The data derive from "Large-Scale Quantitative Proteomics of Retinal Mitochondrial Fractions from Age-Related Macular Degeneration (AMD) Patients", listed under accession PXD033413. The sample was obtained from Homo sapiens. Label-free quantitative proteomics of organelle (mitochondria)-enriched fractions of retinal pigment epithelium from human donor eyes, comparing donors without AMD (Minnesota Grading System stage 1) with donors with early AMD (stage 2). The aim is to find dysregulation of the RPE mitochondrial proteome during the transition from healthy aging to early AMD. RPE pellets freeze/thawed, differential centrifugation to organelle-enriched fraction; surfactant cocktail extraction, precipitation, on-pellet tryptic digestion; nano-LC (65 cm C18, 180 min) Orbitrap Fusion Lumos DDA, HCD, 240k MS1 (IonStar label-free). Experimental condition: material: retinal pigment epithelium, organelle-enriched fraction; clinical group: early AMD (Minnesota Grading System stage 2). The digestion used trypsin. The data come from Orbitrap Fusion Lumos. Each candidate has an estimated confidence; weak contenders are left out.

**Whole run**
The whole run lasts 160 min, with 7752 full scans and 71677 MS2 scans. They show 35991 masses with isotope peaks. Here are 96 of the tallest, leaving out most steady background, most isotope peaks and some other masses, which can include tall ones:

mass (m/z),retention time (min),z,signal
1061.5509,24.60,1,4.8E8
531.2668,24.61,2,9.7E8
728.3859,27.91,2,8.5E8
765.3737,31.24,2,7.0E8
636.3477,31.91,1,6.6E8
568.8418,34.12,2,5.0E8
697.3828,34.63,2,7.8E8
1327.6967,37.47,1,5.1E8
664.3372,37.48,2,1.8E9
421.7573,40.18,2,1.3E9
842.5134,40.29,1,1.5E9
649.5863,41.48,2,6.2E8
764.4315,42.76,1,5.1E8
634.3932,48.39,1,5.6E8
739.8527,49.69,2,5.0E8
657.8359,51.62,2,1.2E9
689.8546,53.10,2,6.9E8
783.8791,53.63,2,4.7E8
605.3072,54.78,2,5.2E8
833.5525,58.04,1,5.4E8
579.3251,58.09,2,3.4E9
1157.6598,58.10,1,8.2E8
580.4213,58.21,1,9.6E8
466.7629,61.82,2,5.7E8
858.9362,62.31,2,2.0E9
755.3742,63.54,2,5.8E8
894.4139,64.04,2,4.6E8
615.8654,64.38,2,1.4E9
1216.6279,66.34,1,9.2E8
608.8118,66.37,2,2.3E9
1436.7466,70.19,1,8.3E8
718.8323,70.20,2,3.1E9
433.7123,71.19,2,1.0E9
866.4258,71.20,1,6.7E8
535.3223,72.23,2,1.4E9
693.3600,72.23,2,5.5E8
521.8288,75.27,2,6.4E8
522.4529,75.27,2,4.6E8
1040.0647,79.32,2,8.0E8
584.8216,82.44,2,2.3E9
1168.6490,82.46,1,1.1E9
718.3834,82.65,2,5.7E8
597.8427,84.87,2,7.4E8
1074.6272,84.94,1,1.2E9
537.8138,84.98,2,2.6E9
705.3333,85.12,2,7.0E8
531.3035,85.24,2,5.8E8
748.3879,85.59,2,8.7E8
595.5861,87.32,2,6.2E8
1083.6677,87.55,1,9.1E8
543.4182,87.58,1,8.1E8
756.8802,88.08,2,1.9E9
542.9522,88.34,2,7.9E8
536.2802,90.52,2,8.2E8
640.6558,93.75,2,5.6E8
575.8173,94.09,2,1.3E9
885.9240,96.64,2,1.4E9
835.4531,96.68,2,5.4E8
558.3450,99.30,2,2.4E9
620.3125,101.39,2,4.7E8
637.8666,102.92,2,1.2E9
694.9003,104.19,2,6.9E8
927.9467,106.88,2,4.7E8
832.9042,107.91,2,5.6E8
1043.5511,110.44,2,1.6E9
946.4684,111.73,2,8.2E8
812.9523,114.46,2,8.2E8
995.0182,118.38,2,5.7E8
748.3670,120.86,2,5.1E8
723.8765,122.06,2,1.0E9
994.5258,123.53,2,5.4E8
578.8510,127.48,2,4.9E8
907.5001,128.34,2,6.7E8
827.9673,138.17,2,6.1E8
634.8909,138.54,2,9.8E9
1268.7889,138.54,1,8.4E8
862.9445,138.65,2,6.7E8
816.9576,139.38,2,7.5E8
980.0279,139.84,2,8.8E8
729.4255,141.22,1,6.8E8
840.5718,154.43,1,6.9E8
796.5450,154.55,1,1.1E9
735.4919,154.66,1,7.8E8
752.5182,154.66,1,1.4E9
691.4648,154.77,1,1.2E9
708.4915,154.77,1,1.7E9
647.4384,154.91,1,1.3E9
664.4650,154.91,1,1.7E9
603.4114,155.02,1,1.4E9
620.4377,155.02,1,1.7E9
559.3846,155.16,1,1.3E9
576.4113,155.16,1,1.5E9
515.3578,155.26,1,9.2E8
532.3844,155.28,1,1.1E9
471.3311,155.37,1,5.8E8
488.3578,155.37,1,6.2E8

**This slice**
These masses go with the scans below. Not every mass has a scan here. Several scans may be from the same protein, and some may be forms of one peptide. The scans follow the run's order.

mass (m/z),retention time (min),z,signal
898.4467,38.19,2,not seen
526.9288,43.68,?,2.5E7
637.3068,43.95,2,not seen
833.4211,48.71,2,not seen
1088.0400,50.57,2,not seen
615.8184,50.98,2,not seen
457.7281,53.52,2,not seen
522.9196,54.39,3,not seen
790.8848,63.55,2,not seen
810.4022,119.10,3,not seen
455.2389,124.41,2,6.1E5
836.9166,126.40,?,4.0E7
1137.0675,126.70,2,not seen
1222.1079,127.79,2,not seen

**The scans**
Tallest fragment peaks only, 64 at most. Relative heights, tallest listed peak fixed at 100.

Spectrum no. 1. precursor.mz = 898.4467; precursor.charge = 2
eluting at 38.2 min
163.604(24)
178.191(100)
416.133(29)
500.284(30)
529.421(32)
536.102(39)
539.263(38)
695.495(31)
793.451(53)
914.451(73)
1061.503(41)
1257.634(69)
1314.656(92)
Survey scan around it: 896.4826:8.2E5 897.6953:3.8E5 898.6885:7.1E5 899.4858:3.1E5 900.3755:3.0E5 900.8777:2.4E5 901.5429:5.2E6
Annotated peaks:
| m/z | ion |
|---|---|
| 914.451 | y8+ |
| 1061.503 | y9+ +F |
| 1257.634 | y11+ +PV |
| 1314.656 | y12+ +G |
| 539.263 | b5+ |
Best candidate: TKDHGPVFGPC(cam)SQLPR [fairly high, 90%]
From: Retinaldehyde-binding protein 1 (RLBP1, P12271)

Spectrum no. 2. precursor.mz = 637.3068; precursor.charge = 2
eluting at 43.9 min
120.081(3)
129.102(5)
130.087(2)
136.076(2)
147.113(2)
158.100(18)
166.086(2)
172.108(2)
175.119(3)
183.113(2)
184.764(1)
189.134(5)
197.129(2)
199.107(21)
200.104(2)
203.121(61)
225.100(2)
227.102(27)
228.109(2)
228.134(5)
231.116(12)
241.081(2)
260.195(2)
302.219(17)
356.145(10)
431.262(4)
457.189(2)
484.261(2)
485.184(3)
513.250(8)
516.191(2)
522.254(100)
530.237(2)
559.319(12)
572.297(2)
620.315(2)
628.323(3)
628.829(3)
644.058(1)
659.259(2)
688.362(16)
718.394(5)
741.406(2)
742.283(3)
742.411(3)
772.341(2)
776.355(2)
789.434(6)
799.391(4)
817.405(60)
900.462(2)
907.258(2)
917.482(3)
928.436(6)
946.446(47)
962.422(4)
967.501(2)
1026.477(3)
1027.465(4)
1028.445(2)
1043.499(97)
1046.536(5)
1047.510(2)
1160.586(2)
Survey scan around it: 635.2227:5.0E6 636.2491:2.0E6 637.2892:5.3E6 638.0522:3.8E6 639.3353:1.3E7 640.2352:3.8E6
Annotated peaks:
| m/z | ion |
|---|---|
| 189.134 | y1+ +R(me) |
| 302.219 | y2+ +L |
| 431.262 | y3+ +E |
| 559.319 | y4+ +Q |
| 688.362 | y5+ +E |
| 817.405 | y6+ +E |
| 946.446 | y7+ +E |
| 1043.499 | y8+ +P |
| 522.254 | y8++ |
| 231.116 | b2+ +MV |
| 172.108 | y1-NH3+ |
| 799.391 | y6-H2O+ |
| 928.436 | y7-H2O+ |
| 1026.477 | y8-NH3+ |
| 513.250 | y8-H2O++ |
| 203.121 | a2+ |
| 197.129 | internal VP |
| 199.107 | internal PE-CO |
| 227.102 | internal PE |
| 356.145 | internal PEE |
| 485.184 | internal PEEE |
| 516.191 | internal EEEQ |
Best candidate: MVPEEEQELR(me) [fairly high, 90%]
From: Retinaldehyde-binding protein 1 (RLBP1, P12271)

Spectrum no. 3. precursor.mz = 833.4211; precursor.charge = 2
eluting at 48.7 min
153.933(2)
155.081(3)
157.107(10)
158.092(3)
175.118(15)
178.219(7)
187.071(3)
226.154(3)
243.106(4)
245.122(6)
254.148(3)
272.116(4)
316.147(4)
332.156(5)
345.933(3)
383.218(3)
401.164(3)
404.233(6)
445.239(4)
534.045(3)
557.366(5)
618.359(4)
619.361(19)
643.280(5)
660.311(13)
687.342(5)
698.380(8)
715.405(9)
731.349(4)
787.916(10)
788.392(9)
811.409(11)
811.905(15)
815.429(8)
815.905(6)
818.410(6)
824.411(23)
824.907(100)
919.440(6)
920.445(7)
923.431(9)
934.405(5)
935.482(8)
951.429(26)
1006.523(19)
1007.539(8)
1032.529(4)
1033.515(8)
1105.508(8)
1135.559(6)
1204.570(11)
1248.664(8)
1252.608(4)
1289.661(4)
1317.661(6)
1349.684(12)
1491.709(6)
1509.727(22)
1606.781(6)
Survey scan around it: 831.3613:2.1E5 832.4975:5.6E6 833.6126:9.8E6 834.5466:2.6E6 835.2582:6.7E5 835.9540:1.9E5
Annotated peaks:
| m/z | ion |
|---|---|
| 175.118 | y1+ +R |
| 618.359 | y6+ |
| 715.405 | y7+ +P |
| 935.482 | y9+ +GY |
| 1006.523 | y10+ +A |
| 1135.559 | y11+ +E |
| 1248.664 | y12+ +I |
| 1349.684 | y13+ +T |
| 1509.727 | y14+ +C(cam) |
| 660.311 | b5+ |
| 731.349 | b6+ +A |
| 951.429 | b8+ +GY |
| 1105.508 | b10+ +PG |
| 1204.570 | b11+ +V |
| 1317.661 | b12+ +L |
| 1491.709 | b14+ +SS |
| 157.107 | y1-H2O+ |
| 158.092 | y1-NH3+ |
| 245.122 | y2-NH3+ |
| 332.156 | y3-NH3+ |
| 445.239 | y4-NH3+ |
| 698.380 | y7-NH3+ |
| 401.164 | b3-NH3+ |
| 643.280 | b5-NH3+ |
| 934.405 | b8-NH3+ |
| 923.431 | a8+ |
| 1289.661 | a12+ |
| 824.411 | prec-H2O++ |
| 824.907 | prec-NH3++ |
| 155.081 | internal PG |
| 254.148 | internal PGV |
Best candidate: RC(cam)TIEAGYPGVLSSR [high, 99%]
From: Retinaldehyde-binding protein 1 (RLBP1, P12271)

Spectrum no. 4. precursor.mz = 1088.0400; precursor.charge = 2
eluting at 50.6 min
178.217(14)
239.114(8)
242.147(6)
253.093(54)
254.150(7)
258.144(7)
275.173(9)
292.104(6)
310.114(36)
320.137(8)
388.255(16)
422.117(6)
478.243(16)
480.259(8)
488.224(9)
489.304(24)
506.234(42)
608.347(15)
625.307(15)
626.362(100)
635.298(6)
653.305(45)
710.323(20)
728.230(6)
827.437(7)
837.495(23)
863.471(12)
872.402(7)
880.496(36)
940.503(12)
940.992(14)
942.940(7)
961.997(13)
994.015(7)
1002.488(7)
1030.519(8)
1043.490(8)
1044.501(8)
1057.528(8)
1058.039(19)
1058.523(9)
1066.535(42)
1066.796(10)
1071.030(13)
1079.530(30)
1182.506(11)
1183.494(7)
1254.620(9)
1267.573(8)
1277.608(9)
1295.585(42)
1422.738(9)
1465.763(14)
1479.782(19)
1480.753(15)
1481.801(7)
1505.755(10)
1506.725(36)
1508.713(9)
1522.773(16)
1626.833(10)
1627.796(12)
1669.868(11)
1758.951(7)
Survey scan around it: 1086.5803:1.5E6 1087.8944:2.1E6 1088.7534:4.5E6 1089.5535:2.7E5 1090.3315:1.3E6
Annotated peaks:
| m/z | ion |
|---|---|
| 275.173 | y2+ +QK |
| 388.255 | y3+ +L |
| 489.304 | y4+ +T |
| 626.362 | y5+ +H |
| 880.496 | y7+ +PR(cit) |
| 1465.763 | y12+ |
| 1522.773 | y13+ +G |
| 1669.868 | y14+ +F |
| 961.997 | y17++ +GPV |
| 1030.519 | y18++ +H |
| 253.093 | b2+ +DH |
| 310.114 | b3+ +G |
| 506.234 | b5+ +PV |
| 653.305 | b6+ +F |
| 710.323 | b7+ +G |
| 1182.506 | b11+ |
| 1295.585 | b12+ +L |
| 258.144 | y2-NH3+ |
| 608.347 | y5-H2O+ |
| 863.471 | y7-NH3+ |
| 1505.755 | y13-NH3+ |
| 292.104 | b3-H2O+ |
| 488.224 | b5-H2O+ |
| 635.298 | b6-H2O+ |
| 478.243 | a5+ |
| 625.307 | a6+ |
| 1079.530 | prec-NH3++ |
| 239.114 | internal HT |
| 254.150 | internal GPV |
| 480.259 | internal HTLQ |
Best candidate: DHGPVFGPC(cam)SQLPR(cit)HTLQK [fairly high, 90%]
From: Retinaldehyde-binding protein 1 (RLBP1, P12271)

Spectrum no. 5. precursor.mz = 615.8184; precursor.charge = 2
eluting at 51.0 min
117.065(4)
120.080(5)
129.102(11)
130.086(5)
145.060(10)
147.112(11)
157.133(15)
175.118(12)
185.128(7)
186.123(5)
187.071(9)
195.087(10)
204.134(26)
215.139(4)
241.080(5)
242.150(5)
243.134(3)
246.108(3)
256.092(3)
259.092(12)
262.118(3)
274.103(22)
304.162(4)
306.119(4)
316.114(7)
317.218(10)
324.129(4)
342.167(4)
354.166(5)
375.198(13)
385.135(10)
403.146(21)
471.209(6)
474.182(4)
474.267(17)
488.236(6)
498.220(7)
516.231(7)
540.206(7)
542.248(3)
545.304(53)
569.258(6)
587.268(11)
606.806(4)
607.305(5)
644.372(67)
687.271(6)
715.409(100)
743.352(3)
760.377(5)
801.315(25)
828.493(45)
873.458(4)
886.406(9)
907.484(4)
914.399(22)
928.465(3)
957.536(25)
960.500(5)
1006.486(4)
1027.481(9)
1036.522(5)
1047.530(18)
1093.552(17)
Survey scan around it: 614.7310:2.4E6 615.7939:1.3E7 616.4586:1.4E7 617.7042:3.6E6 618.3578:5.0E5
Annotated peaks:
| m/z | ion |
|---|---|
| 175.118 | y1+ +R |
| 304.162 | y2+ +E |
| 375.198 | y3+ +A |
| 474.267 | y4+ +V |
| 545.304 | y5+ +A |
| 644.372 | y6+ +V |
| 715.409 | y7+ +A |
| 828.493 | y8+ +L |
| 957.536 | y9+ +E |
| 145.060 | b2+ +SG |
| 274.103 | b3+ +E |
| 403.146 | b4+ +E |
| 516.231 | b5+ +L |
| 587.268 | b6+ +A |
| 256.092 | b3-H2O+ |
| 385.135 | b4-H2O+ |
| 498.220 | b5-H2O+ |
| 569.258 | b6-H2O+ |
| 117.065 | a2+ |
| 246.108 | a3+ |
| 488.236 | a5+ |
| 607.305 | prec-NH3++ |
| 157.133 | internal LA-CO |
| 185.128 | internal LA |
| 187.071 | internal GE |
| 215.139 | internal EL-CO |
| 241.080 | internal EE-H2O |
| 242.150 | internal AVA |
| 243.134 | internal EL |
| 259.092 | internal EE |
| 316.114 | internal GEE |
Best candidate: SGEELAVAVAER [high, 99%]
From: Retinaldehyde-binding protein 1 (RLBP1, P12271)

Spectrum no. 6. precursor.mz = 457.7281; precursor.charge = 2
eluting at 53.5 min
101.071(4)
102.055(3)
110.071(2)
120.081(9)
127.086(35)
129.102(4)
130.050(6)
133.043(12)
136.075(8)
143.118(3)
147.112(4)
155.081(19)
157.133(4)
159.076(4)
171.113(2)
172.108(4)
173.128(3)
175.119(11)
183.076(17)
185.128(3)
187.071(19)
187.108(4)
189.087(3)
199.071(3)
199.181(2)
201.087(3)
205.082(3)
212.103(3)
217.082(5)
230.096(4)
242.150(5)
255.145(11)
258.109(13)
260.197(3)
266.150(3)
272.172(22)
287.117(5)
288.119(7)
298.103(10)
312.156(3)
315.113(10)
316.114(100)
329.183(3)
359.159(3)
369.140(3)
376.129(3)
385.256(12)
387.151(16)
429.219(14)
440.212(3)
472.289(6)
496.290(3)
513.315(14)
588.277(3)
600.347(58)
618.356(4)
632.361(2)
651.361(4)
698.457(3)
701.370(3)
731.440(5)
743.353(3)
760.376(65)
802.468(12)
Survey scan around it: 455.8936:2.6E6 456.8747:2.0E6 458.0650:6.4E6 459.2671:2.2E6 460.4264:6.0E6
Annotated peaks:
| m/z | ion |
|---|---|
| 175.119 | y1+ +R |
| 272.172 | y2+ +P |
| 385.256 | y3+ +L |
| 513.315 | y4+ +Q |
| 600.347 | y5+ +S |
| 760.376 | y6+ +C(cam) |
| 429.219 | y7++ +P |
| 155.081 | b2+ +GP |
| 315.113 | b3+ +C(cam) |
| 255.145 | y2-NH3+ |
| 496.290 | y4-NH3+ |
| 743.353 | y6-NH3+ |
| 127.086 | a2+ |
| 287.117 | a3+ |
| 242.150 | internal QL |
| 329.183 | internal SQL |
| 376.129 | internal C(cam)SQ |
| 101.071 | immonium Q |
| 133.043 | immonium C(cam) |
Best candidate: GPC(cam)SQLPR [high, 99%]
From: Retinaldehyde-binding protein 1 (RLBP1, P12271)

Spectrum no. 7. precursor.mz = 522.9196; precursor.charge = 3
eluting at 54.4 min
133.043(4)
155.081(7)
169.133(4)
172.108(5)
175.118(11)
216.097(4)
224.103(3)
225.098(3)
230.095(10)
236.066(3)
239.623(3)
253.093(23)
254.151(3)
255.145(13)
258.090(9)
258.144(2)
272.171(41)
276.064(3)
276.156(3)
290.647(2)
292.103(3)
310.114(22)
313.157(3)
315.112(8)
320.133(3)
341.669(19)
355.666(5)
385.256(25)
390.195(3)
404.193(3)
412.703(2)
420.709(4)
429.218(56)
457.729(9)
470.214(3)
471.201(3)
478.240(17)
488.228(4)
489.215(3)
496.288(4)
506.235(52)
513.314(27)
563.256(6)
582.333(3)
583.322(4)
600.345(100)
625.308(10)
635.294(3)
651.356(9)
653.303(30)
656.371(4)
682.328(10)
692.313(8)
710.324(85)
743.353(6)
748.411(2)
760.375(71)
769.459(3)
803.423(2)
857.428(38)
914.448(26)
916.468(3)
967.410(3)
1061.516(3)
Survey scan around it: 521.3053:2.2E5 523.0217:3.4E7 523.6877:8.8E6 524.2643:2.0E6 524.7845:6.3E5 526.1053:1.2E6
Compared with scan 1, the neutral mass is about 229.14 Da lighter. The peaks in common include scan 1's y8+ and y9+. Shifted by that mass: scan 1's b5+ to 310.114 (b3+ here).
Annotated peaks:
| m/z | ion |
|---|---|
| 175.118 | y1+ +R |
| 272.171 | y2+ +P |
| 385.256 | y3+ +L |
| 513.314 | y4+ +Q |
| 600.345 | y5+ +S |
| 760.375 | y6+ +C(cam) |
| 857.428 | y7+ +P |
| 429.218 | y7++ |
| 914.448 | y8+ +G |
| 457.729 | y8++ |
| 1061.516 | y9+ +F |
| 253.093 | b2+ +DH |
| 310.114 | b3+ +G |
| 506.235 | b5+ +PV |
| 653.303 | b6+ +F |
| 710.324 | b7+ +G |
| 355.666 | b7++ |
| 404.193 | b8++ +P |
| 967.410 | b9+ +C(cam) |
| 255.145 | y2-NH3+ |
| 496.288 | y4-NH3+ |
| 582.333 | y5-H2O+ |
| 583.322 | y5-NH3+ |
| 743.353 | y6-NH3+ |
| 420.709 | y7-NH3++ |
| 292.103 | b3-H2O+ |
| 488.228 | b5-H2O+ |
| 635.294 | b6-H2O+ |
| 692.313 | b7-H2O+ |
| 225.098 | a2+ |
| 478.240 | a5+ |
| 625.308 | a6+ |
| 682.328 | a7+ |
| 155.081 | internal GP |
| 216.097 | internal SQ |
| 230.095 | internal PC(cam)-CO |
| 254.151 | internal GPV |
| 258.090 | internal PC(cam) |
| 315.112 | internal GPC(cam) |
| 489.215 | internal C(cam)SQL |
| 133.043 | immonium C(cam) |
Best candidate: DHGPVFGPC(cam)SQLPR [high, 99%]
From: Retinaldehyde-binding protein 1 (RLBP1, P12271)

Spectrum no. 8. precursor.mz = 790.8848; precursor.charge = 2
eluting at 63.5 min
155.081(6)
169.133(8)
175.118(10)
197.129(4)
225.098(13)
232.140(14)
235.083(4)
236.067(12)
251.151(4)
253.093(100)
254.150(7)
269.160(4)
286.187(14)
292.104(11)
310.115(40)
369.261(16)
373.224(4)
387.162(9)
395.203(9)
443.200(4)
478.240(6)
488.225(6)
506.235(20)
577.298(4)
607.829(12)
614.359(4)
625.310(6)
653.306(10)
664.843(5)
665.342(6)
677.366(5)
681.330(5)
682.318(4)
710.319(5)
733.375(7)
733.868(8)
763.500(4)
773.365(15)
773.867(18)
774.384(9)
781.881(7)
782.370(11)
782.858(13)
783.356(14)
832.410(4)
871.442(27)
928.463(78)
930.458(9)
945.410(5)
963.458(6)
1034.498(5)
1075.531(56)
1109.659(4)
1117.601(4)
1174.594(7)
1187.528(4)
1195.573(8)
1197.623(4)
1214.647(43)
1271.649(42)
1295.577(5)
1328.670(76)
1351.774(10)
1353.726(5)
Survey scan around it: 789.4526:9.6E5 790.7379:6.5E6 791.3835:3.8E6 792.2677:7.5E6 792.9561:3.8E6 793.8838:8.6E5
Compared with scan 7, this peptide measures about 14.02 Da heavier. The peaks in common include scan 7's b2+, b3+, b5+, b6+ and b7+. Shifted by that mass: scan 7's y2+ to 286.187, y5+ to 614.359, y6+ to 774.384, y7+ to 871.442, y8+ to 928.463.
Annotated peaks:
| m/z | ion |
|---|---|
| 286.187 | y2+ +PR(me) |
| 614.359 | y5+ +SQL |
| 774.384 | y6+ +C(cam) |
| 871.442 | y7+ +P |
| 928.463 | y8+ +G |
| 1075.531 | y9+ +F |
| 1174.594 | y10+ +V |
| 1271.649 | y11+ +P |
| 1328.670 | y12+ +G |
| 664.843 | y12++ |
| 733.375 | y13++ +H |
| 253.093 | b2+ +DH |
| 310.115 | b3+ +G |
| 506.235 | b5+ +PV |
| 653.306 | b6+ +F |
| 710.319 | b7+ +G |
| 1295.577 | b12+ |
| 269.160 | y2-NH3+ |
| 235.083 | b2-H2O+ |
| 292.104 | b3-H2O+ |
| 488.225 | b5-H2O+ |
| 225.098 | a2+ |
| 478.240 | a5+ |
| 625.310 | a6+ |
| 781.881 | prec-H2O++ |
| 782.370 | prec-NH3++ |
| 155.081 | internal GP |
| 169.133 | internal PV-CO |
| 197.129 | internal PV |
| 254.150 | internal GPV |
| 665.342 | y12++ iso1 |
Best candidate: DHGPVFGPC(cam)SQLPR(me) [low, 60%]
From: Retinaldehyde-binding protein 1 (RLBP1, P12271), if the peptide is right

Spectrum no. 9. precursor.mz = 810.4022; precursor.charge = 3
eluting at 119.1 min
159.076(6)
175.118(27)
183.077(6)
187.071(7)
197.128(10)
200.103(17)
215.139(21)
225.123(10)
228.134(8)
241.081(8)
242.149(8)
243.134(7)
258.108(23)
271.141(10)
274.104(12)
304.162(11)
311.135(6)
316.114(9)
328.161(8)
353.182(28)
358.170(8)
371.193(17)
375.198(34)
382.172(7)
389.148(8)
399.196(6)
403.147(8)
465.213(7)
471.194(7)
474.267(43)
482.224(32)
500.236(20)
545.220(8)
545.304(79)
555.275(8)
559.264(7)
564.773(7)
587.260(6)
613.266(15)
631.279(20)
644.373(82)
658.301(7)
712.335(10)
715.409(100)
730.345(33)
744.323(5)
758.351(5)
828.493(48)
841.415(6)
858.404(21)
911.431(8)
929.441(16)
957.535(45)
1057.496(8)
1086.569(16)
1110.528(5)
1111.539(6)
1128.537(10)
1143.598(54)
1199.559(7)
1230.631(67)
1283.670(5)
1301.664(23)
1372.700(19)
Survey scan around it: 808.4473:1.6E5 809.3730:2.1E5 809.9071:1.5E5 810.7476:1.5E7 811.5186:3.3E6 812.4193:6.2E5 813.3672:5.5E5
Compared with scan 5, this peptide measures about 1198.56 Da heavier. Recurring here: that scan's y2+, y3+, y4+, y5+, y6+, y7+, y8+ and y9+.
Annotated peaks:
| m/z | ion |
|---|---|
| 175.118 | y1+ +R |
| 304.162 | y2+ +E |
| 375.198 | y3+ +A |
| 474.267 | y4+ +V |
| 545.304 | y5+ +A |
| 644.373 | y6+ +V |
| 715.409 | y7+ +A |
| 828.493 | y8+ +L |
| 957.535 | y9+ +E |
| 1086.569 | y10+ +E |
| 1143.598 | y11+ +G |
| 1230.631 | y12+ +S |
| 1301.664 | y13+ +A |
| 1372.700 | y14+ +A |
| 243.134 | b2+ +EL |
| 371.193 | b3+ +Q |
| 500.236 | b4+ +E |
| 631.279 | b5+ +M |
| 730.345 | b6+ +V |
| 858.404 | b7+ +Q |
| 929.441 | b8+ +A |
| 1057.496 | b9+ +Q |
| 1128.537 | b10+ +A |
| 358.170 | y3-NH3+ |
| 225.123 | b2-H2O+ |
| 353.182 | b3-H2O+ |
| 482.224 | b4-H2O+ |
| 613.266 | b5-H2O+ |
| 712.335 | b6-H2O+ |
| 911.431 | b8-H2O+ |
| 1110.528 | b10-H2O+ |
| 215.139 | a2+ |
| 159.076 | internal AS |
| 187.071 | internal GE |
| 200.103 | internal QA |
| 228.134 | internal VQ |
| 242.149 | internal LQ |
| 258.108 | internal QE |
| 271.141 | internal AQA |
| 274.104 | internal SGE |
| 316.114 | internal GEE |
| 328.161 | internal QAQ |
| 389.148 | internal QEM |
| 399.196 | internal QAQA |
| 403.147 | internal SGEE |
| 1111.539 | b10-H2O+ iso1 |
Best candidate: ELQEMVQAQAASGEELAVAVAER [high, 99%]
From: Retinaldehyde-binding protein 1 (RLBP1, P12271)

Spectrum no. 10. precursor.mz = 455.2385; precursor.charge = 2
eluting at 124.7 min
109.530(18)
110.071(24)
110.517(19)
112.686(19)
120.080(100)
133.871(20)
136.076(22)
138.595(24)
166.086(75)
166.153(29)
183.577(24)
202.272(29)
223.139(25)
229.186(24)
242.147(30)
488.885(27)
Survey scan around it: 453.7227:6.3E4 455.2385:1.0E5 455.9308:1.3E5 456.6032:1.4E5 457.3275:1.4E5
Annotated peaks: nothing assigned
Best candidate: none found

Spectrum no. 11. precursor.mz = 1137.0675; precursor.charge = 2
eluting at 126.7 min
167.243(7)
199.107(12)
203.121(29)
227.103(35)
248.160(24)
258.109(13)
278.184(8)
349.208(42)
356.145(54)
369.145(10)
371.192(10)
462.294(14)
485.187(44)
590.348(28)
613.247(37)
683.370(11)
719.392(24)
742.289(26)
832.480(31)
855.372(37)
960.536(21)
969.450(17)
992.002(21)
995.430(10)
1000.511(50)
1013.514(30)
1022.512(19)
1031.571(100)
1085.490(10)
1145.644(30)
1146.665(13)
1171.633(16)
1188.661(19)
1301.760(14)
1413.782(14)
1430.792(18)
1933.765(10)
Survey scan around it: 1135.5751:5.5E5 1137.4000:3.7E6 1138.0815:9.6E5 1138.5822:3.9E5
Relative to scan 2, this peptide measures about 999.52 Da heavier. Moved by the same mass: that scan's y1+ to 1188.661 (y10+ here), y2+ to 1301.760 (y11+ here), y3+ to 1430.792 (y12+ here).
Annotated peaks:
| m/z | ion |
|---|---|
| 248.160 | y2+ +TK |
| 349.208 | y3+ +T |
| 462.294 | y4+ +L |
| 590.348 | y5+ +Q |
| 719.392 | y6+ +E |
| 832.480 | y7+ +L |
| 960.536 | y8+ +Q |
| 1031.571 | y9+ +A |
| 1188.661 | y10+ +R(cit) |
| 1301.760 | y11+ +L |
| 1430.792 | y12+ +E |
| 1085.490 | b9+ |
| 1171.633 | y10-NH3+ |
| 1413.782 | y12-NH3+ |
| 1013.514 | y17-NH3++ |
| 203.121 | a2+ |
| 199.107 | internal PE-CO |
| 227.103 | internal PE |
| 258.109 | internal EQ |
| 356.145 | internal PEE |
| 371.192 | internal QEL |
| 485.187 | internal PEEE |
| 613.247 | internal PEEEQ |
| 742.289 | internal PEEEQE |
Best candidate: MVPEEEQELR(cit)AQLEQLTTK [fairly high, 90%]
From: Retinaldehyde-binding protein 1 (RLBP1, P12271)

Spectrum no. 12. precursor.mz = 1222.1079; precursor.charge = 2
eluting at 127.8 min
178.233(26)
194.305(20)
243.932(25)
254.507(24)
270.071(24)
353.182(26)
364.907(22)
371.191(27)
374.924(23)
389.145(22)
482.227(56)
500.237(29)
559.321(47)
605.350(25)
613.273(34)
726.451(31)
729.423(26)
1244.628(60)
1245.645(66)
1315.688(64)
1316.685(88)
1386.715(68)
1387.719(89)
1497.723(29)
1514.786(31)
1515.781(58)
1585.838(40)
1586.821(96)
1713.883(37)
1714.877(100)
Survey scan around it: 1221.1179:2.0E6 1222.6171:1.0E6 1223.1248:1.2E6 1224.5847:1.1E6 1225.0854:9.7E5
Annotated peaks:
| m/z | ion |
|---|---|
| 559.321 | y5+ |
| 729.423 | y7+ +AV |
| 1244.628 | y12+ |
| 1315.688 | y13+ +A |
| 1386.715 | y14+ +A |
| 1514.786 | y15+ +Q |
| 1585.838 | y16+ +A |
| 1713.883 | y17+ +Q |
| 371.191 | b3+ +ELQ |
| 500.237 | b4+ +E |
| 353.182 | b3-H2O+ |
| 482.227 | b4-H2O+ |
| 613.273 | b5-H2O+ |
| 1316.685 | y13+ iso1 |
| 1387.719 | y14+ iso1 |
Best candidate: ELQEMVQAQAASGEELAVAVAE(me)R [very low, 30%] / ELQEMVQAQAASGEELAVAVAER(me) [very low, 10%]
The site of the modification is ambiguous.
From: Retinaldehyde-binding protein 1 (RLBP1, P12271), if the peptide is right

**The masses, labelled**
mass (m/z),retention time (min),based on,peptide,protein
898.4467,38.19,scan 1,TKDHGPVFGPC(cam)SQLPR,RLBP1
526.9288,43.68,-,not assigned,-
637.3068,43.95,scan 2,MVPEEEQELR(me),RLBP1
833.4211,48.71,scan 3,RC(cam)TIEAGYPGVLSSR,RLBP1
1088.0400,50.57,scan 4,DHGPVFGPC(cam)SQLPR(cit)HTLQK,RLBP1
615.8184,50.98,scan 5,SGEELAVAVAER,RLBP1
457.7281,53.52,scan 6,GPC(cam)SQLPR,RLBP1
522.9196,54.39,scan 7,DHGPVFGPC(cam)SQLPR,RLBP1
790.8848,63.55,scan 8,DHGPVFGPC(cam)SQLPR(me) (uncertain),"RLBP1, if the peptide is right"
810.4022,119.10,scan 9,ELQEMVQAQAASGEELAVAVAER,RLBP1
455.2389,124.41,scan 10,not assigned,-
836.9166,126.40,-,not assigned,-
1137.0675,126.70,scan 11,MVPEEEQELR(cit)AQLEQLTTK,RLBP1
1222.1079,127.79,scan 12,ELQEMVQAQAASGEELAVAVAE(me)R (only a guess),"RLBP1, if the peptide is right"

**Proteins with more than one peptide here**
- Scans 1, 2, 3, 4, 5, 6, 7, 9 and 11: 9 peptides of Retinaldehyde-binding protein 1 (RLBP1, P12271). These scans cover residues 10-47, 65-87 and 137-151 of its 317 residues. Scans 8 and 12 may belong here too.